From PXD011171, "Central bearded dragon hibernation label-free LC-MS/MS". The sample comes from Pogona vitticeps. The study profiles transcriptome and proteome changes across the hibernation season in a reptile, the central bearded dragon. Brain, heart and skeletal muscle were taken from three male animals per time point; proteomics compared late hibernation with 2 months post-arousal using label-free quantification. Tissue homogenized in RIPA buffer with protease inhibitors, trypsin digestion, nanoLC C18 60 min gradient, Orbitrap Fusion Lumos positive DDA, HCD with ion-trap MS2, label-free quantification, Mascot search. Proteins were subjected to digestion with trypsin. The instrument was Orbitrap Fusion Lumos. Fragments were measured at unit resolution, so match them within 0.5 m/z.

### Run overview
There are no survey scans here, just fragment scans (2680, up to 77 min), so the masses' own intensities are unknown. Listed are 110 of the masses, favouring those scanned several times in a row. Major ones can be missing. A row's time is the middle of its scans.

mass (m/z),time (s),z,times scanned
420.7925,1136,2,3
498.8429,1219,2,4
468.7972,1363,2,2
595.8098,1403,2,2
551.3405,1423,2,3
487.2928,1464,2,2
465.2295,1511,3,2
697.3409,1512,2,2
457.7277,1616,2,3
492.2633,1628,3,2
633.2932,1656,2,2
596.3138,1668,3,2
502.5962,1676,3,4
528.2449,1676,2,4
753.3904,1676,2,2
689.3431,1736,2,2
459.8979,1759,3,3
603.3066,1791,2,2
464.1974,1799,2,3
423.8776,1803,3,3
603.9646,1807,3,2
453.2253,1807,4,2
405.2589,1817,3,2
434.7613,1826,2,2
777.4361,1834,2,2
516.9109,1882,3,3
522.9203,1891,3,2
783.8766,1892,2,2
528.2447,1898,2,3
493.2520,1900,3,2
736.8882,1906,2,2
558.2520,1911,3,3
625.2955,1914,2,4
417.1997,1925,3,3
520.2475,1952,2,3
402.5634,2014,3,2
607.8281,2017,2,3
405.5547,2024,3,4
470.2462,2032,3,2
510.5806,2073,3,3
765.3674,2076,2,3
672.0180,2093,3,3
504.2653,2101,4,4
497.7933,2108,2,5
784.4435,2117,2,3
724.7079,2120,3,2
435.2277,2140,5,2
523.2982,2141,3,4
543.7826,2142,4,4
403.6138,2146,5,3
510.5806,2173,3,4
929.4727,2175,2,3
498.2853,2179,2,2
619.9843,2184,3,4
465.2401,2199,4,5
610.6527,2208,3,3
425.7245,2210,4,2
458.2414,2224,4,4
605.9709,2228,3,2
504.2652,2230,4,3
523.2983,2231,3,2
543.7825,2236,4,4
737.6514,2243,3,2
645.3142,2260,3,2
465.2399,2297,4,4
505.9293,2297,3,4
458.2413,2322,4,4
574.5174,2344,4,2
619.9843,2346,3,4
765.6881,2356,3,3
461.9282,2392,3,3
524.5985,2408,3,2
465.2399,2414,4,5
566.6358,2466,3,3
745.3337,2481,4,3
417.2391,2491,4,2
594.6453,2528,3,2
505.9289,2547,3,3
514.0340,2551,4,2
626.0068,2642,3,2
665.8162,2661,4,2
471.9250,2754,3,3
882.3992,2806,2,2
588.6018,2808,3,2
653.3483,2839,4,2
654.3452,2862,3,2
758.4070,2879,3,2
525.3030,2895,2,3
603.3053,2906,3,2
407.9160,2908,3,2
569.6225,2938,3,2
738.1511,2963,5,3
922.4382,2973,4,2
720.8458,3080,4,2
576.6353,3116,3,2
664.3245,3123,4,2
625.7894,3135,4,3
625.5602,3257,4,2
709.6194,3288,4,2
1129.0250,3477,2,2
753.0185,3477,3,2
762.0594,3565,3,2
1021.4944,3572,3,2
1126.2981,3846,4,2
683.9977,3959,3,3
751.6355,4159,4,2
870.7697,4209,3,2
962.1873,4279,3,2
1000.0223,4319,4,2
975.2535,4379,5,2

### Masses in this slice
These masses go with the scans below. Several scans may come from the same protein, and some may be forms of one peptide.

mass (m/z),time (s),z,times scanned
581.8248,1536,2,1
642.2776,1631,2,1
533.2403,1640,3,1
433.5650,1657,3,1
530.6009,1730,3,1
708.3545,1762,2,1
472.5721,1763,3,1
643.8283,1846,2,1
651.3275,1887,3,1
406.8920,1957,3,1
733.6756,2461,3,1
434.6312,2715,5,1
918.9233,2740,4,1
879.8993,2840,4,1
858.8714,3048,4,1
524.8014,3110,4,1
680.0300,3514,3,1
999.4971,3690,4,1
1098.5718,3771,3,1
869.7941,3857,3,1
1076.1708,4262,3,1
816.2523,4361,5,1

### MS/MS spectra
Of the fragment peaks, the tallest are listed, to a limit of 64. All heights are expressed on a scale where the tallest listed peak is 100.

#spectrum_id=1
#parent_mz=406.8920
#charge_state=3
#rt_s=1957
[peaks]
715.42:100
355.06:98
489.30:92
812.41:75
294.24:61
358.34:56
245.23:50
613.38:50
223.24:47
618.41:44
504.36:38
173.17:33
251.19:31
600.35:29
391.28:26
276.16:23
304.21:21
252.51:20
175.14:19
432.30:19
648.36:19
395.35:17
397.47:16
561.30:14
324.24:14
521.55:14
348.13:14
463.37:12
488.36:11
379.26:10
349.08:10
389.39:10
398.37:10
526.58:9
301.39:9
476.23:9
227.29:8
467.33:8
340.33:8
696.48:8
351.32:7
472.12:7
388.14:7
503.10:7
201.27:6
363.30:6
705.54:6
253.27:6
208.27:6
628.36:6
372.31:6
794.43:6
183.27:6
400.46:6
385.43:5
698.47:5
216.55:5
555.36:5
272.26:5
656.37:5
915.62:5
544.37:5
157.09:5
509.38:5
Matched peaks:
ion	m/z
b(2)	157.09
y(1)	175.14
y(4)(2+)	245.23
b(5)(2+)	252.51
b(3)-18	276.16
b(3)	294.24
b(6)(2+)	301.39
y(2)	304.21
y(9)(3+)	355.06
y(6)(2+)	358.34
a(4)	379.26
y(3)	432.30
y(8)(2+)	463.37
y(4)	489.30
b(5)	504.36
y(5)-18	600.35
y(5)	618.41
y(6)	715.42
y(7)-18	794.43
y(7)	812.41
b(9)	915.62
Proposed peptide: GVHIPPEGKER
Estimated confidence: 0.99
Could also be: none close
Source protein: Protein phosphatase 1 regulatory subunit 1A (PPP1R1A, A0ABM5FPM7)

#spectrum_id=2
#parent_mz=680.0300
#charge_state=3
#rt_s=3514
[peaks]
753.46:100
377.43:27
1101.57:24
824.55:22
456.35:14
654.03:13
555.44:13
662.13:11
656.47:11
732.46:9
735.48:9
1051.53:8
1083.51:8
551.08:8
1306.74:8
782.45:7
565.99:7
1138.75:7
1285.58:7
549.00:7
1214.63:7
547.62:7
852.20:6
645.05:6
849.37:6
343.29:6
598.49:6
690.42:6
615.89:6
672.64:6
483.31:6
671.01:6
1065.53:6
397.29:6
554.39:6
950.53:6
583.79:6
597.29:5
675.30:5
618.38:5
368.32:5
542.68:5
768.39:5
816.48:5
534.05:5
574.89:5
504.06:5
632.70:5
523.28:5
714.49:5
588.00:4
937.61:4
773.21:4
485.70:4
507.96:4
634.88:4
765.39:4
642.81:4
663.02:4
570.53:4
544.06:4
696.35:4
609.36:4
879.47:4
Matched peaks:
ion	m/z
y(3)	343.29
y(7)(2+)	377.43
y(4)	456.35
y(5)	555.44
y(14)(2+)	654.03
y(6)	656.47
b(7)	732.46
y(7)-18	735.48
y(7)	753.46
y(8)	824.55
y(18)(2+)	852.20
y(9)	937.61
y(11)	1051.53
b(12)-18	1083.51
b(12)	1101.57
y(12)	1138.75
b(13)	1214.63
b(14)	1285.58
y(14)	1306.74
Proposed peptide: FSTPAPMPASGGLAPTVLAPR
Estimated confidence: 0.99
Could also be: none close
Source protein: Synaptopodin 2-like protein (SYNPO2L, A0A6J0TH30)

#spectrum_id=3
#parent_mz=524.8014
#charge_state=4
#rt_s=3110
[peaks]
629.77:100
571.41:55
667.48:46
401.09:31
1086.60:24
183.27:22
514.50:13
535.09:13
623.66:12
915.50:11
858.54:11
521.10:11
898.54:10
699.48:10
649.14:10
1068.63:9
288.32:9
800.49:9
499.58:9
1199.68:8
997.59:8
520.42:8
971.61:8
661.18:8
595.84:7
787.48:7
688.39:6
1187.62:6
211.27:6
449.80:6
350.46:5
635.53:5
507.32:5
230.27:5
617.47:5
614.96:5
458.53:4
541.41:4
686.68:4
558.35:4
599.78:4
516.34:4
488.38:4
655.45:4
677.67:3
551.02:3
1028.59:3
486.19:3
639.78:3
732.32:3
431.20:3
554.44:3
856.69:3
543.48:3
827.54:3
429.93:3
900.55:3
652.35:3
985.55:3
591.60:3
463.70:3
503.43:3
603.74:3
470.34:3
Matched peaks:
ion	m/z
a(2)	183.27
b(2)	211.27
y(2)	288.32
y(7)(2+)	401.09
b(9)(2+)	499.58
y(4) or y(9)(2+)	514.50
parent-18(4+)	520.42
b(10)(2+)	535.09
y(5)	571.41
y(11)(2+)	599.78
y(17)-18(3+) or y(17)-17(3+)	623.66
y(17)(3+)	629.77
y(12)(2+)	635.53
b(12)(2+)	649.14
y(18)(3+)	667.48
y(6)	699.48
y(7)	800.49
b(7)	827.54
b(8)	898.54
y(8)	915.50
b(9)	997.59
y(9)	1028.59
b(10)	1068.63
Proposed peptide: PITYRPVAVALDTKGPEIR
Estimated confidence: 0.99
Could also be: none close
Source protein: Pyruvate kinase (PKM, A0ABM5EXZ5)

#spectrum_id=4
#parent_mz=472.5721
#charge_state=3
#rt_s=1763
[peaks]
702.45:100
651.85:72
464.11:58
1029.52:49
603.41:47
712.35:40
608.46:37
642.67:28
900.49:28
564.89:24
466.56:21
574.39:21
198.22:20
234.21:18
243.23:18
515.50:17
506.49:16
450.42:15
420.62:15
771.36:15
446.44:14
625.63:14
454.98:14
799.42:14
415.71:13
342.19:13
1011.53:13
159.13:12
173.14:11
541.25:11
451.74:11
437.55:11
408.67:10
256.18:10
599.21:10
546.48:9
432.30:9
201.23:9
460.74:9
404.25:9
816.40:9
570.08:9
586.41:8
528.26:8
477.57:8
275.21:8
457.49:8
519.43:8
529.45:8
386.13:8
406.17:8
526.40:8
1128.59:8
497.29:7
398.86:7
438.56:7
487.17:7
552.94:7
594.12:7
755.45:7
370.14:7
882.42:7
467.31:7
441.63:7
Matched peaks:
ion	m/z
a(2)	173.14
b(2)	201.23
y(2)	275.21
y(6)(2+) or y(3)-18	386.13
y(3)	404.25
y(10)(3+)	406.17
y(8)(2+)	515.50
y(4)	541.25
y(9)(2+)	564.89
y(10)(2+)	608.46
y(11)(2+)	651.85
y(6)	771.36
y(7)-18	882.42
y(7)	900.49
y(8)	1029.52
y(9)	1128.59
Proposed peptide: ISSVEEETHEKK
Estimated confidence: 0.99
Could also be: none close
Source protein: Myomesin-1 isoform X1 (MYOM1, A0ABM5GB75)

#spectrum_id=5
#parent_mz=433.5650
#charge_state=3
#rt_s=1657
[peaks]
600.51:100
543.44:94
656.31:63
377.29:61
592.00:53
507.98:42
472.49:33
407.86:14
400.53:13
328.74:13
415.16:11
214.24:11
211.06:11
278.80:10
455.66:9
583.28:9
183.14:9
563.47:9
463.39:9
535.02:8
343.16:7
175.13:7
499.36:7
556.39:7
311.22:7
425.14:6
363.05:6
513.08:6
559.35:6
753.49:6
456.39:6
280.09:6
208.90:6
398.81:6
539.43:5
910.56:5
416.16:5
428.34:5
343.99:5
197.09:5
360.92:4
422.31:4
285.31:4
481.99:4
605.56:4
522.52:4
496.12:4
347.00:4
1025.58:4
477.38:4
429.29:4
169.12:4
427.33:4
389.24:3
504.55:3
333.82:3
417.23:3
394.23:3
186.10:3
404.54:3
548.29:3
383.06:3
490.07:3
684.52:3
Matched peaks:
ion	m/z
y(1)	175.13
a(2)	186.10
b(2)-17	197.09
b(2)	214.24
y(4)(2+)	278.80
b(3)	285.31
y(10)(3+)	400.53
y(6)(2+)	407.86
y(7)-18(2+)	463.39
y(7)(2+)	472.49
y(8)(2+)	507.98
y(9)(2+)	543.44
y(4)	556.39
y(10)(2+)	600.51
Proposed peptide: VNAAEEEPKRR
Estimated confidence: 0.99
Could also be: none close
Source protein: Non-histone chromosomal protein HMG-14 (HMGN1, A0A6J0T954)

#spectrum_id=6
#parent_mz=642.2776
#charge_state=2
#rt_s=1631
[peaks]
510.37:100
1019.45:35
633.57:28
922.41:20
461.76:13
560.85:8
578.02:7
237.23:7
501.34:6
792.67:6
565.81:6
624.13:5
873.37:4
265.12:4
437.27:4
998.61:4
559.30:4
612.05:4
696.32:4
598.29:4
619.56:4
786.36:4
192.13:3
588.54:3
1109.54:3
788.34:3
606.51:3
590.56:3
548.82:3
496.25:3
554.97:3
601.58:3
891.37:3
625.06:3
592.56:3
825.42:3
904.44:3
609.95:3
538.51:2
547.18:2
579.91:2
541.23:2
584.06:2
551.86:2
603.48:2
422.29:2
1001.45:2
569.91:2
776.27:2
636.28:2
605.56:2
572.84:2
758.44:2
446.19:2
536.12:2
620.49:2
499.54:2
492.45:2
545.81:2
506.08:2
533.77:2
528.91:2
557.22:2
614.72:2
Matched peaks:
ion	m/z
a(2)	237.23
b(2)	265.12
y(3)	422.29
y(7)(2+)	461.76
y(8)(2+)	510.37
y(4)-18	541.23
y(4)	559.30
parent-18(2+)	633.57
y(5)	696.32
y(6)	825.42
y(7)-18	904.44
y(7)	922.41
y(8)-18	1001.45
y(8)	1019.45
Proposed peptide: YTPPEHHC(cam)DK
Estimated confidence: 0.99
Could also be: none close
Source protein: NADH dehydrogenase [ubiquinone] iron-sulfur protein 5 (NDUFS5, A0A6J0UDM3)

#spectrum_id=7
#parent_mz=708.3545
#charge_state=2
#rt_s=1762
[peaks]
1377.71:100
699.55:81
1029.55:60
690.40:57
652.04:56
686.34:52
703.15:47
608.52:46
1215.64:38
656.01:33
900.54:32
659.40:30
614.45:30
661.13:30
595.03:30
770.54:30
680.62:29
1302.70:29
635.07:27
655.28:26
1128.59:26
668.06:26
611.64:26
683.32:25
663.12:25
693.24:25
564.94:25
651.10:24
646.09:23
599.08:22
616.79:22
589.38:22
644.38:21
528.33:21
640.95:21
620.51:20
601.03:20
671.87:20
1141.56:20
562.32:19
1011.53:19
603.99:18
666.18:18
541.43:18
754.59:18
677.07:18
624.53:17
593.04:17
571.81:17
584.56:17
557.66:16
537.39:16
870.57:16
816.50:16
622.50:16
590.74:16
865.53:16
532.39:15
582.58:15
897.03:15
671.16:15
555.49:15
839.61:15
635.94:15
The same neutral mass as scan 4, in a different charge state and at about the same time. Recurring here: scan 4's y(4), y(7), y(8), y(9), y(9)(2+), y(10)(2+) and y(11)(2+).
Matched peaks:
ion	m/z
y(4)	541.43
y(9)(2+)	564.94
y(10)(2+)	608.52
y(11)(2+)	652.04
parent-18(2+)	699.55
y(7)	900.54
y(8)-18	1011.53
y(8)	1029.55
y(9)	1128.59
b(10)	1141.56
y(10)	1215.64
y(11)	1302.70
Proposed peptide: ISSVEEETHEKK
Estimated confidence: 0.99
Could also be: none close
Source protein: Myomesin-1 isoform X1 (MYOM1, A0ABM5GB75)

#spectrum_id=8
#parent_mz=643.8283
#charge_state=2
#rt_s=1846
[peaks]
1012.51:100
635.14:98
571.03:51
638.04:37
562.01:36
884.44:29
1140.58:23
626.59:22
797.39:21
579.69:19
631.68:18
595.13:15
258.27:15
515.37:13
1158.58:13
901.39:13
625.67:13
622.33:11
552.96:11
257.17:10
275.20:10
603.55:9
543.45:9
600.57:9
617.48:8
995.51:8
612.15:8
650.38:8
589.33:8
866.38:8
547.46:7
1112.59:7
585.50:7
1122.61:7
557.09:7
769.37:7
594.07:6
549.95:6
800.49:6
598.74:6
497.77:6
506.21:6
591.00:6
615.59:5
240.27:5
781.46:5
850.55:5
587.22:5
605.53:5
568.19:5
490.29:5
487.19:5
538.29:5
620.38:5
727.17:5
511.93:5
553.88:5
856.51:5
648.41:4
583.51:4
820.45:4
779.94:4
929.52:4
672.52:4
Matched peaks:
ion	m/z
y(2)-18	257.17
y(2)-17	258.27
y(2)	275.20
b(4)	487.19
y(4)	490.29
y(8)(2+)	543.45
b(9)-18(2+)	562.01
b(9)(2+)	571.03
y(5)-17	620.38
a(5)	622.33
parent-18(2+)	635.14
b(5)	650.38
a(6)	769.37
b(6)	797.39
y(6)	800.49
a(7)	856.51
b(7)-18	866.38
b(7)	884.44
y(7)	929.52
b(8)-17	995.51
b(8)	1012.51
a(9)	1112.59
b(9)-18	1122.61
b(9)	1140.58
Proposed peptide: NSREYFSKQK
Estimated confidence: 0.99
Could also be: none close
Source protein: thioredoxin-dependent peroxiredoxin (PRDX1, A0A6J0SYY9)

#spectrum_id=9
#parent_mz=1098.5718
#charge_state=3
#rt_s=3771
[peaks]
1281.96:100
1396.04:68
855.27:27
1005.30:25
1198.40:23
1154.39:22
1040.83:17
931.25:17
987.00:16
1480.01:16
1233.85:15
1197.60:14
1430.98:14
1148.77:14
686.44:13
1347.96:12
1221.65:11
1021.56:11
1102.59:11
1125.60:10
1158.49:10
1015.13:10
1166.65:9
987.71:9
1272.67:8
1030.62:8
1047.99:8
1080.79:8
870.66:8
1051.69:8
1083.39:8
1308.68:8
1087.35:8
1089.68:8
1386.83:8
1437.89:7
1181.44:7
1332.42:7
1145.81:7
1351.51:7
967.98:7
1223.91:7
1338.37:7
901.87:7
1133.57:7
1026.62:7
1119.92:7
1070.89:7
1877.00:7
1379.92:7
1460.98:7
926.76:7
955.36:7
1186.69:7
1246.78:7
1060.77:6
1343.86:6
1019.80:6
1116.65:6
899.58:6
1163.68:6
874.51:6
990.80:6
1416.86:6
Against scan 2, this peptide measures about 1255.63 Da heavier. Shifted by that mass, divided by the ion's charge: that scan's y(7)(2+) to 1005.30 (y(18)(2+) here), y(14)(2+) to 1281.96 (y(25)(2+) here), y(18)(2+) to 1480.01 (y(29)(2+) here).
Matched peaks:
ion	m/z
y(5)	686.44
y(25)(3+)	855.27
y(27)(3+)	931.25
y(29)(3+)	987.00
b(10)	987.71
y(18)(2+)	1005.30
b(11)-18	1026.62
y(19)(2+)	1040.83
b(23)-18(2+)	1080.79
b(23)(2+)	1089.68
y(9)	1116.65
y(21)(2+)	1125.60
y(22)(2+)	1154.39
a(13)	1186.69
y(23)(2+) or b(13)-17	1197.60
y(25)-18(2+)	1272.67
y(25)(2+)	1281.96
y(26)-18(2+)	1338.37
y(27)-18(2+)	1386.83
y(27)(2+)	1396.04
y(12)	1430.98
y(29)(2+)	1480.01
Proposed peptide: FSTPAPMPASGGLAPTVLAPRSATTLDEPVWR
Estimated confidence: 0.90
Could also be: none close
Source protein: Synaptopodin 2-like protein (SYNPO2L, A0A6J0TH30)

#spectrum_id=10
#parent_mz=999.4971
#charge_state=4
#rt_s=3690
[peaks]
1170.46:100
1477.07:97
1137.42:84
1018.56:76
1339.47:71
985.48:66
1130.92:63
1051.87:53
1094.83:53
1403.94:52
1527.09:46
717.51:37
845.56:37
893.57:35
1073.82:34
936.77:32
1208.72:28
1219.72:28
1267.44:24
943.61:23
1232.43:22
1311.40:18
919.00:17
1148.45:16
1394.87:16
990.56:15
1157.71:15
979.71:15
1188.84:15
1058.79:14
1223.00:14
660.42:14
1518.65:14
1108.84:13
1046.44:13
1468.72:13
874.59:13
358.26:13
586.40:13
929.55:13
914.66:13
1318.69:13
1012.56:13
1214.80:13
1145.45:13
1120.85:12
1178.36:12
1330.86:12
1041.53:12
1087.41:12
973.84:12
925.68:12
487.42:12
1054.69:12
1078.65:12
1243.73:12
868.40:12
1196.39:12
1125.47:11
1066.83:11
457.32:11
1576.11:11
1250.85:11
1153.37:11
Matched peaks:
ion	m/z
b(5)	487.42
b(6)	586.40
y(6)	660.42
y(7)	717.51
y(8)	845.56
y(25)(3+)	874.59
y(26)(3+)	893.57
b(9)	943.61
b(19)(2+)	973.84
y(28)(3+)	985.48
y(29)(3+)	1018.56
y(10)-18	1054.69
y(20)(2+)	1073.82
y(21)(2+)	1130.92
y(32)(3+)	1137.42
y(33)(3+)	1170.46
y(11)	1219.72
y(35)(3+)	1250.85
y(24)(2+)	1267.44
b(12) or y(12)	1318.69
y(26)(2+) or b(26)(2+)	1339.47
y(27)(2+)	1403.94
y(28)(2+)	1477.07
y(14) or y(29)-17(2+)	1518.65
y(29)(2+)	1527.09
b(30)(2+)	1576.11
Proposed peptide: GSTQIVEEVVFEGSASDLPSRNSSEAVFQVKGPAETSR
Estimated confidence: 0.99
Could also be: none close
Source protein: Synemin (SYNM, A0ABM5EWV9)

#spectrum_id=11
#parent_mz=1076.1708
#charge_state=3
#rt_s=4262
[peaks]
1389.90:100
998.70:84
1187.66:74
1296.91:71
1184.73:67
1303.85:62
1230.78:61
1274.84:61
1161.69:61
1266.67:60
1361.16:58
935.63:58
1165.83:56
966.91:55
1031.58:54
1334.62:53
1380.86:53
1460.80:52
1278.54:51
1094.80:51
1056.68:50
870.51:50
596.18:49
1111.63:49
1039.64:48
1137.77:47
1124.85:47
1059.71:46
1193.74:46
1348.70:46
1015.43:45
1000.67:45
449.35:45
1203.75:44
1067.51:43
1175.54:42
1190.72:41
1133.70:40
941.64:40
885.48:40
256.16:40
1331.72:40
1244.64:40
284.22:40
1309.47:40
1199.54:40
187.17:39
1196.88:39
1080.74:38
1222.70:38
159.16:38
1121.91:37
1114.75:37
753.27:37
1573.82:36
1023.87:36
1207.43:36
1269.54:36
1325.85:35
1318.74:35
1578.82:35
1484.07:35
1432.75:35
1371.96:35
Matched peaks:
ion	m/z
immonium W	159.16
b(2)	187.17
y(3)	449.35
b(17)(2+)	966.91
b(9)	1000.67
b(19)(2+)	1059.71
b(11)	1184.73
b(23)(2+)	1303.85
b(24)(2+)	1361.16
b(25)(2+)	1389.90
b(13)	1460.80
b(14)	1573.82
Proposed peptide: SVISDEKKIALLYLNEDEGEEDDDGPWF
Estimated confidence: 0.90
Could also be: none close
Source protein: Synemin (SYNM, A0ABM5EWV9)

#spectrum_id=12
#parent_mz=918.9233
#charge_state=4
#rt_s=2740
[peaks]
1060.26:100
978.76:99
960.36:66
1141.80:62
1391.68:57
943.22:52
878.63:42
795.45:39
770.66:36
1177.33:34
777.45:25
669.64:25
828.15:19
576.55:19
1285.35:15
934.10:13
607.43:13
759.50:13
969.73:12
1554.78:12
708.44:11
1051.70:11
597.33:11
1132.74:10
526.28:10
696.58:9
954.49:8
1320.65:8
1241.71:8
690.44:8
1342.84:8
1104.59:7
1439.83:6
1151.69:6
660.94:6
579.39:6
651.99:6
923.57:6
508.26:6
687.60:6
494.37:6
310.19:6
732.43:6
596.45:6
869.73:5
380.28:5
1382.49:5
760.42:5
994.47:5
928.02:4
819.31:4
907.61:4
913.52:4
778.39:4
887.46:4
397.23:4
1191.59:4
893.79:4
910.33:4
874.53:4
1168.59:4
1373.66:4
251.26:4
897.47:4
Matched peaks:
ion	m/z
b(2)	251.26
b(3)	380.28
b(4)	494.37
y(9)(2+)	576.55
y(4)	596.45
b(5)	607.43
b(12)(2+)	660.94
y(11)(2+)	669.64
b(6)-18	690.44
b(13)(2+)	696.58
b(6)	708.44
y(13)(2+)	770.66
b(7)-18	777.45
b(7)	795.45
y(14)(2+) or y(21)(3+)	828.15
b(8)-18	874.53
y(15)(2+)	878.63
y(7)-17	907.61
y(16)-18(2+)	934.10
y(16)(2+)	943.22
y(25)-18(3+) or y(25)-17(3+)	954.49
y(25)(3+)	960.36
y(17)-18(2+)	969.73
y(17)(2+)	978.76
y(18)(2+)	1060.26
b(10)	1104.59
y(19)-18(2+)	1132.74
y(19)(2+)	1141.80
y(9)	1151.69
y(20)(2+)	1177.33
b(11)	1191.59
y(21)(2+)	1241.71
y(22)(2+)	1285.35
b(12)	1320.65
y(23)(2+)	1342.84
b(13)-18	1373.66
b(13)	1391.68
y(25)(2+)	1439.83
b(14)	1554.78
Proposed peptide: HLENITSPPDSEAYYAETDSDADNIAQEKHRR
Estimated confidence: 0.99
Could also be: none close
Source protein: Synaptopodin 2-like protein (SYNPO2L, A0A6J0TH30)

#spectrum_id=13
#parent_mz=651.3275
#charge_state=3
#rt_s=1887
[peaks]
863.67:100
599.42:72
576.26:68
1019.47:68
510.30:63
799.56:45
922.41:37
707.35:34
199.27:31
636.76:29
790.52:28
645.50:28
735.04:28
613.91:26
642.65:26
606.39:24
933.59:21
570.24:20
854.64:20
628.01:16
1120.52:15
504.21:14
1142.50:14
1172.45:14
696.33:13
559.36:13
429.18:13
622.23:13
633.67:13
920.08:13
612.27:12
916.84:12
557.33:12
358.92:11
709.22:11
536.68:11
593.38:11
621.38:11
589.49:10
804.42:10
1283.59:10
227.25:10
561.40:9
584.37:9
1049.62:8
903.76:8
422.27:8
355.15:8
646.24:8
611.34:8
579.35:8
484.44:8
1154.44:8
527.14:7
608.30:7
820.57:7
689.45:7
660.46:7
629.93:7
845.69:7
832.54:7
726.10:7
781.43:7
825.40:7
Compared with scan 6, this peptide measures about 668.42 Da heavier. The peaks in common include that scan's y(3), y(4), y(5), y(6), y(7), y(8) and y(8)(2+). Shifted by that mass: scan 6's b(2) to 933.59 (b(8) here).
Matched peaks:
ion	m/z
a(2)	199.27
b(2)	227.25
y(3)	422.27
b(4)	484.44
y(8)(2+)	510.30
y(4)	559.36
y(14)(3+)	576.26
y(15)(3+)	613.91
y(10)(2+)	642.65
parent-18(3+)	645.50
y(5)	696.33
y(12)-18(2+)	726.10
y(12)(2+)	735.04
y(13)-18(2+)	790.52
y(13)(2+)	799.56
y(6)	825.40
b(7)	832.54
y(14)(2+)	863.67
b(15)(2+)	903.76
y(15)(2+)	920.08
y(7)	922.41
b(8)	933.59
y(8)	1019.47
y(9)	1120.52
y(10)	1283.59
Proposed peptide: LIKEGKYTPPEHHC(cam)DK
Estimated confidence: 0.99
Could also be: none close
Source protein: NADH dehydrogenase [ubiquinone] iron-sulfur protein 5 (NDUFS5, A0A6J0UDM3)

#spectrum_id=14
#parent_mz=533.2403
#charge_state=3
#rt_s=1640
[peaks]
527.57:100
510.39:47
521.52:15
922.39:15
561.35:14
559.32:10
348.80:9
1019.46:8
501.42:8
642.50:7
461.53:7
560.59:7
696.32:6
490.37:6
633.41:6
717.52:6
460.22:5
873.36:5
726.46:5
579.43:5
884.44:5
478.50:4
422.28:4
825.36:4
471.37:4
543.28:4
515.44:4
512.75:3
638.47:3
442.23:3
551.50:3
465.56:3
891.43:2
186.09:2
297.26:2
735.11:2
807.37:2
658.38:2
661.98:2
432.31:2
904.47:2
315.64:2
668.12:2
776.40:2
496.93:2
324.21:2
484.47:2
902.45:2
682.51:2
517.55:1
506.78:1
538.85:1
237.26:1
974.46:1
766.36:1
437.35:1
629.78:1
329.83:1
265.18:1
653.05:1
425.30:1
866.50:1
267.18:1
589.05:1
Against scan 6, this peptide measures about 314.16 Da heavier. Shared peaks include scan 6's y(3), y(4), y(5), y(6), y(7), y(8) and y(8)(2+). Shifted by that mass: that scan's b(2) to 579.43 (b(5) here).
Matched peaks:
ion	m/z
b(3)-18	297.26
y(5)(2+)	348.80
y(3)	422.28
b(4)-18	460.22
y(8)(2+)	510.39
parent-18(3+)	527.57
y(4)	559.32
b(5)	579.43
y(10)(2+)	642.50
b(6)-18	658.38
y(5)	696.32
y(12)(2+)	735.11
y(6)-18	807.37
y(6)	825.36
b(8)-18	884.44
b(8)	902.45
y(7)-18	904.47
y(7)	922.39
y(8)	1019.46
Proposed peptide: EGKYTPPEHHC(cam)DK
Estimated confidence: 0.99
Could also be: none close
Source protein: NADH dehydrogenase [ubiquinone] iron-sulfur protein 5 (NDUFS5, A0A6J0UDM3)

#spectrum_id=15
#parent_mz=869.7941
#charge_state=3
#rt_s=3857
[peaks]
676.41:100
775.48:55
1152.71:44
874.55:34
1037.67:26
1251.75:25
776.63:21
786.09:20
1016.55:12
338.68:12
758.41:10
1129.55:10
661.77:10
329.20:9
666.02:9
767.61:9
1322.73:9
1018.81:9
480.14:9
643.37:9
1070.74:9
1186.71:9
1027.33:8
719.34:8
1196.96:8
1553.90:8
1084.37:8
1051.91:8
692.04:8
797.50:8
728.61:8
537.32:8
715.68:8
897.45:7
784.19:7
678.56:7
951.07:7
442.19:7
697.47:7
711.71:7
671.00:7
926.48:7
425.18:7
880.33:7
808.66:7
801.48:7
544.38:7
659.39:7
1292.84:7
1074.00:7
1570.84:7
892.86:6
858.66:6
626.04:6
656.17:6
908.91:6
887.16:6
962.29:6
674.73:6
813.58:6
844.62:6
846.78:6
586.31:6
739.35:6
Matched peaks:
ion	m/z
b(3)	329.20
y(6)(2+)	338.68
b(4)-17	425.18
b(4)	442.19
y(4)	480.14
b(5)-18	537.32
b(11)(2+)	643.37
y(6)-17	659.39
y(12)(2+)	661.77
y(6)	676.41
b(13)-18(2+)	719.34
b(13)(2+)	728.61
y(7)-17	758.41
y(7)	775.48
y(7) iso1	776.63
b(14)(2+)	786.09
b(7)	813.58
y(8)	874.55
y(18)(2+)	1027.33
y(9)	1037.67
b(9)	1070.74
b(20)-18(2+) or b(20)-17(2+)	1129.55
y(10)	1152.71
y(21)(2+)	1196.96
y(11)	1251.75
y(12)	1322.73
b(14)	1570.84
Proposed peptide: QSLLLEEKENTAVDYVVPVFTGR
Estimated confidence: 0.99
Could also be: none close
Source protein: Myomesin-1 isoform X1 (MYOM1, A0ABM5GB75)

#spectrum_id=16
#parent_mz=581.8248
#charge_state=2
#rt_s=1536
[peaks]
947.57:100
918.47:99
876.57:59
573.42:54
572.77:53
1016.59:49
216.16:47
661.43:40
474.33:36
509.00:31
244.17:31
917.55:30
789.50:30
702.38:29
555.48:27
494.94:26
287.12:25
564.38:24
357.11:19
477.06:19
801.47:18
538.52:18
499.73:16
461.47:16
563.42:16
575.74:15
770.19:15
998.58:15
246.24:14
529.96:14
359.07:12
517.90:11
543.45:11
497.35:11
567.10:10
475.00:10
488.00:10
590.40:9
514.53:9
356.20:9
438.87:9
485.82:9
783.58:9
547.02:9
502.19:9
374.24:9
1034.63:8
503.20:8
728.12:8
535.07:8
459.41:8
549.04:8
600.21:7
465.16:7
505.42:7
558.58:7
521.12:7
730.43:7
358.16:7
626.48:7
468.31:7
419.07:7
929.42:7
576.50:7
Matched peaks:
ion	m/z
b(2)	216.16
y(2)	246.24
b(3)	287.12
b(4)-18	356.20
b(4)-17	357.11
b(4) or y(3)	374.24
y(8)(2+)	438.87
b(9)(2+)	459.41
y(4)	461.47
y(9)(2+)	474.33
b(5)	502.19
b(10)(2+)	509.00
y(10)(2+)	538.52
parent-18(2+)	572.77
y(5)	590.40
y(6)	661.43
b(7)	702.38
y(7)	789.50
y(8)	876.57
b(9)	917.55
y(9)	947.57
b(10)-18	998.58
b(10)	1016.59
Proposed peptide: SQASKAESKVK
Estimated confidence: 0.99
Could also be: none close
Source protein: Synaptopodin 2-like protein (SYNPO2L, A0A6J0TH30)

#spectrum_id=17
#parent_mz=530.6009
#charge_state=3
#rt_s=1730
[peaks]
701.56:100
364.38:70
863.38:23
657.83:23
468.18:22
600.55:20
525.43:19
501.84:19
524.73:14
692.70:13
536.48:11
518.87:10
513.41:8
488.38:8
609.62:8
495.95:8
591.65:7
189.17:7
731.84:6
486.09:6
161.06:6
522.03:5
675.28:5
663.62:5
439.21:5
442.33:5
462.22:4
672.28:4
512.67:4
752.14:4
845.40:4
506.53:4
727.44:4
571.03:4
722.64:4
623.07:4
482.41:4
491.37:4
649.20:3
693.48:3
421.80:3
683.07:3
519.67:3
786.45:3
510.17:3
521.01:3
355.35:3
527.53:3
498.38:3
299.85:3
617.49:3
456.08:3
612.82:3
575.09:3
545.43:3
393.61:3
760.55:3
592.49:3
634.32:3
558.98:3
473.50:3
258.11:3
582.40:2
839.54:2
Matched peaks:
ion	m/z
a(2)	161.06
b(2)	189.17
y(6)(2+)	364.38
y(4)	442.33
y(12)(3+)	468.18
y(13)(3+)	501.84
parent-18(3+)	524.73
y(9)(2+)	536.48
y(10)(2+)	600.55
y(11)(2+)	657.83
y(12)-18(2+) or y(12)-17(2+)	692.70
y(12)(2+)	701.56
y(6)	727.44
b(8)	863.38
Proposed peptide: STSDQTKDERPIGR
Estimated confidence: 0.99
Could also be: none close
Source protein: Synemin (SYNM, A0ABM5EWV9)

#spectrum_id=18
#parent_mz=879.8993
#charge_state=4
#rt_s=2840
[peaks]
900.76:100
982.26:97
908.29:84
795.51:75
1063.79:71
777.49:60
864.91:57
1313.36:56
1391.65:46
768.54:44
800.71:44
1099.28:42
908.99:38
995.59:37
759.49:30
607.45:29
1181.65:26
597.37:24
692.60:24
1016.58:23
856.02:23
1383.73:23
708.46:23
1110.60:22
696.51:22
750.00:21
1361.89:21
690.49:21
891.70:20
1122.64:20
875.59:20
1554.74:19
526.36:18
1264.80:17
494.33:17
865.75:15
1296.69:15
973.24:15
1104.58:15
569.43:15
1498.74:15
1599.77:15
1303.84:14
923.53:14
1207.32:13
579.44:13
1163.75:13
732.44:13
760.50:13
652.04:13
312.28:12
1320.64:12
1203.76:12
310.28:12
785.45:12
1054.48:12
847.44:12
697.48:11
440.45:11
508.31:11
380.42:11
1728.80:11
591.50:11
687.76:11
Against scan 12, this peptide measures about 156.10 Da lighter. The peaks in common include scan 12's b(5), b(6), b(7), b(10), b(12), b(13), b(13)(2+) and b(14). Moved by the same mass, divided by the ion's charge: that scan's y(4) to 440.45 (y(3) here), y(9) to 995.59 (y(8) here), y(11)(2+) to 591.50 (y(10)(2+) here), y(13)(2+) to 692.60 (y(12)(2+) here), y(15)(2+) to 800.71 (y(14)(2+) here).
Matched peaks:
ion	m/z
y(2)	312.28
y(3)	440.45
b(4)	494.33
y(4)	569.43
y(10)(2+)	591.50
b(5)	607.45
b(6)-18	690.49
y(12)(2+)	692.60
b(13)(2+)	696.51
y(5)	697.48
b(6)	708.46
y(13)(2+)	750.00
y(6)	768.54
b(7)-18	777.49
b(7)	795.51
y(14)(2+)	800.71
y(15)-18(2+)	856.02
y(15)(2+)	864.91
y(16)-18(2+)	891.70
y(16)(2+)	900.76
y(24)(3+)	908.29
y(17)-18(2+)	973.24
y(17)(2+)	982.26
y(8)	995.59
y(18)(2+)	1063.79
y(19)(2+)	1099.28
b(10)	1104.58
y(9)	1110.60
y(10)	1181.65
y(21)(2+)	1207.32
y(22)(2+)	1264.80
y(11)	1296.69
y(23)(2+)	1313.36
b(12)	1320.64
y(24)(2+)	1361.89
y(12)	1383.73
b(13)	1391.65
y(13)	1498.74
b(14)	1554.74
y(14)	1599.77
y(15)	1728.80
Proposed peptide: HLENITSPPDSEAYYAETDSDADNIAQEKHR
Estimated confidence: 0.99
Could also be: none close
Source protein: Synaptopodin 2-like protein (SYNPO2L, A0A6J0TH30)

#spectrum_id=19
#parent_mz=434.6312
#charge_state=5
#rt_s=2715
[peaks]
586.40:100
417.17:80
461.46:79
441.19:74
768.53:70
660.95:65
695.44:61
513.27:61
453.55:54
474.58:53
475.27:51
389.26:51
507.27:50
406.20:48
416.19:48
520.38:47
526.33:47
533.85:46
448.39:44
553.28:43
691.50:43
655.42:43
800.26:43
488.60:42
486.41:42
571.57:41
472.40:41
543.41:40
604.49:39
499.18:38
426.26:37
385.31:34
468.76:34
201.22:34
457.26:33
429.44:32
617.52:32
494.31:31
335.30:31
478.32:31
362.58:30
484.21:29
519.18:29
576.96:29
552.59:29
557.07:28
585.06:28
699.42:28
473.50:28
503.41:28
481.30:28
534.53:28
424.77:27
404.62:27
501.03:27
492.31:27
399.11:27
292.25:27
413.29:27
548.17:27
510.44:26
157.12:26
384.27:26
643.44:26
Matched peaks:
ion	m/z
y(1)-18	157.12
b(2)	292.25
y(3)	389.26
a(4)	492.31
b(4)	520.38
y(4)	526.33
y(10)(2+)	617.52
y(5)	655.42
y(11)(2+)	660.95
y(6)	768.53
Proposed peptide: YKIDLDTSEKAHLEHITR
Estimated confidence: 0.99
Could also be: none close
Source protein: ATP-dependent 6-phosphofructokinase (LOC110071755, A0ABM5FPD7)

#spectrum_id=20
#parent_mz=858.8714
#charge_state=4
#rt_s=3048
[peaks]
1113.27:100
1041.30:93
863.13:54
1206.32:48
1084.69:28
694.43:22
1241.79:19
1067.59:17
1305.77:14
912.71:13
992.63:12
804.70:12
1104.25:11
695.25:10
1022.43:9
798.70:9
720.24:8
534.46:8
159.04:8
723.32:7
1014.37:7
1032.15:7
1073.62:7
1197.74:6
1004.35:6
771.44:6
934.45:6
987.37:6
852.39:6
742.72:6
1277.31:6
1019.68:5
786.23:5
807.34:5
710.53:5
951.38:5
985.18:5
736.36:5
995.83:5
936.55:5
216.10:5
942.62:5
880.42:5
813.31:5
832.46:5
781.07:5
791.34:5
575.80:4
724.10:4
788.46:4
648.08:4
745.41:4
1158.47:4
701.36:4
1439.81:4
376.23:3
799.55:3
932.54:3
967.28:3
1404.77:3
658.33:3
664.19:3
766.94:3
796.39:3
Matched peaks:
ion	m/z
immonium W	159.04
b(2)	216.10
b(3)	376.23
y(9)(2+)	534.46
y(17)(3+)	694.43
b(15)-18(2+)	796.39
y(20)-18(3+) or y(20)-17(3+)	798.70
y(20)(3+)	804.70
y(14)(2+)	863.13
b(8)	880.42
y(15)(2+)	912.71
b(9)	951.38
y(16)(2+)	992.63
b(10)-18	1004.35
b(10)	1022.43
y(17)(2+)	1041.30
y(9)	1067.59
y(18)(2+)	1084.69
y(19)-18(2+)	1104.25
y(19)(2+)	1113.27
y(20)(2+)	1206.32
y(21)(2+)	1241.79
y(22)(2+)	1277.31
y(23)(2+)	1305.77
Proposed peptide: SQC(cam)C(cam)SSLGAAWGSPC(cam)VPC(cam)ERDPIC(cam)SKGYSR
Estimated confidence: 0.90
Could also be: none close
Source protein: Fibrillin-1 isoform X1 (FBN1, A0ABM5EYF8)

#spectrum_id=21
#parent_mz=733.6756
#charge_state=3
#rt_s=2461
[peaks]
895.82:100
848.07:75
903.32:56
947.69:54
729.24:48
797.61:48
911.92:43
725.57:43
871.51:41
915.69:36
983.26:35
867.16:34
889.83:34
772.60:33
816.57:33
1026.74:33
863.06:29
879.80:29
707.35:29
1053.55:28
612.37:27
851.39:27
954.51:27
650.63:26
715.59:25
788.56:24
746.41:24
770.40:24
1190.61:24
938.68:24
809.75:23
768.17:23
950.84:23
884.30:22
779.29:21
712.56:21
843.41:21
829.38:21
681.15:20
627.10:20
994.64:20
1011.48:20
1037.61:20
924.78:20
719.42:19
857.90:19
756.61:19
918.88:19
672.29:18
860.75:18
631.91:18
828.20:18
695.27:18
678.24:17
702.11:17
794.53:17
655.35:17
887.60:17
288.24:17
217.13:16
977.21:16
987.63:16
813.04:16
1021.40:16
Matched peaks:
ion	m/z
b(2)-18	217.13
b(3)-18	288.24
y(6)	612.37
y(12)(2+)	695.27
b(14)(2+)	794.53
y(14)(2+)	797.61
y(15)(2+)	848.07
b(16)(2+)	871.51
y(16)(2+)	911.92
y(17)-18(2+) or b(9)	938.68
y(17)(2+)	947.69
y(8)	954.51
y(18)(2+)	983.26
y(19)(2+)	1026.74
y(9)	1053.55
y(10)	1190.61
Proposed peptide: FSAAQTGM(ox)QAHVWRPGSSQH
Estimated confidence: 0.99
Could also be: none close
Source protein: Synaptopodin 2-like protein (SYNPO2L, A0A6J0TH30)

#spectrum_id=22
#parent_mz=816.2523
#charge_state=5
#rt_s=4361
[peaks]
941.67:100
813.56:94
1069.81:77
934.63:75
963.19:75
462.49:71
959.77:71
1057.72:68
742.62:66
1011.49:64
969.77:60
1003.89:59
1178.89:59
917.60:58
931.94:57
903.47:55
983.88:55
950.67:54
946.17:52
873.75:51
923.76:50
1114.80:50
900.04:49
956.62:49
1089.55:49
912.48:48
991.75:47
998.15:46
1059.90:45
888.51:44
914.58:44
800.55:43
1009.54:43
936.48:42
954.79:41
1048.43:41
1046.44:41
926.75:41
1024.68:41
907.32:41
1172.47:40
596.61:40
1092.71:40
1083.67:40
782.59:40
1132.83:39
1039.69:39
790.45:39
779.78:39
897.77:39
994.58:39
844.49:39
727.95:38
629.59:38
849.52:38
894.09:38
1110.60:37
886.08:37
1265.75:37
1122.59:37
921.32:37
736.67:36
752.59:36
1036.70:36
Matched peaks:
ion	m/z
y(5)	629.59
y(6)	742.62
y(7)	813.56
y(8)	941.67
b(18)(2+)	950.67
b(10)	1011.49
y(9)	1069.81
b(21)(2+)	1114.80
b(22)(2+)	1178.89
Proposed peptide: AC(cam)GVSRPIVAC(cam)SITIKEGSQLKPQIQSVQQAIERLLV
Estimated confidence: 0.90
Could also be: none close
Source protein: NHP2-like protein 1 isoform X1 (SNU13, A0A6J0T4N0)

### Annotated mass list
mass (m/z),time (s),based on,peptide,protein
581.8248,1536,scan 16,SQASKAESKVK,SYNPO2L
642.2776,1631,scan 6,YTPPEHHC(cam)DK,NDUFS5
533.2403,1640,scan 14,EGKYTPPEHHC(cam)DK,NDUFS5
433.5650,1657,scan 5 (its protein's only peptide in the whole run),VNAAEEEPKRR,HMGN1 (rests on one peptide)
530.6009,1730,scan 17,STSDQTKDERPIGR,SYNM
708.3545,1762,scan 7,ISSVEEETHEKK,MYOM1
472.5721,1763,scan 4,ISSVEEETHEKK,MYOM1
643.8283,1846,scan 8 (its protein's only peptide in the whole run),NSREYFSKQK,PRDX1 (rests on one peptide)
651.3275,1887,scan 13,LIKEGKYTPPEHHC(cam)DK,NDUFS5
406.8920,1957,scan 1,GVHIPPEGKER,PPP1R1A
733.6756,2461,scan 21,FSAAQTGM(ox)QAHVWRPGSSQH,SYNPO2L
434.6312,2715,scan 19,YKIDLDTSEKAHLEHITR,ATP-dependent 6-phosphofructokinase (A0ABM5FPD7)
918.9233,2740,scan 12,HLENITSPPDSEAYYAETDSDADNIAQEKHRR,SYNPO2L
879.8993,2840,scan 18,HLENITSPPDSEAYYAETDSDADNIAQEKHR,SYNPO2L
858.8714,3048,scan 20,SQC(cam)C(cam)SSLGAAWGSPC(cam)VPC(cam)ERDPIC(cam)SKGYSR,FBN1
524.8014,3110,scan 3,PITYRPVAVALDTKGPEIR,PKM
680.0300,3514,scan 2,FSTPAPMPASGGLAPTVLAPR,SYNPO2L
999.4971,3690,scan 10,GSTQIVEEVVFEGSASDLPSRNSSEAVFQVKGPAETSR,SYNM
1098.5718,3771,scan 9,FSTPAPMPASGGLAPTVLAPRSATTLDEPVWR,SYNPO2L
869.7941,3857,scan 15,QSLLLEEKENTAVDYVVPVFTGR,MYOM1
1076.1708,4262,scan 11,SVISDEKKIALLYLNEDEGEEDDDGPWF,SYNM
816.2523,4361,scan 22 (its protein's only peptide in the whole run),AC(cam)GVSRPIVAC(cam)SITIKEGSQLKPQIQSVQQAIERLLV,SNU13 (rests on one peptide)

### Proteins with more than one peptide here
- Scans 2, 9, 12, 16, 18 and 21: 6 peptides of Synaptopodin 2-like protein (SYNPO2L, A0A6J0TH30). These scans cover residues 148-179, 888-898, 969-1000 and 1054-1073 of its 1073 residues.
- Scans 4, 7 and 15: 2 peptides of Myomesin-1 isoform X1 (MYOM1, A0ABM5GB75). These scans cover residues 140-162 and 203-214 of its 1745 residues.
- Scans 6, 13 and 14: 3 peptides of NADH dehydrogenase [ubiquinone] iron-sulfur protein 5 (NDUFS5, A0A6J0UDM3). These scans cover residues 86-101 of its 101 residues.
- Scans 10, 11 and 17: 3 peptides of Synemin (SYNM, A0ABM5EWV9). These scans cover residues 494-507, 1281-1318 and 1613-1640 of its 1640 residues.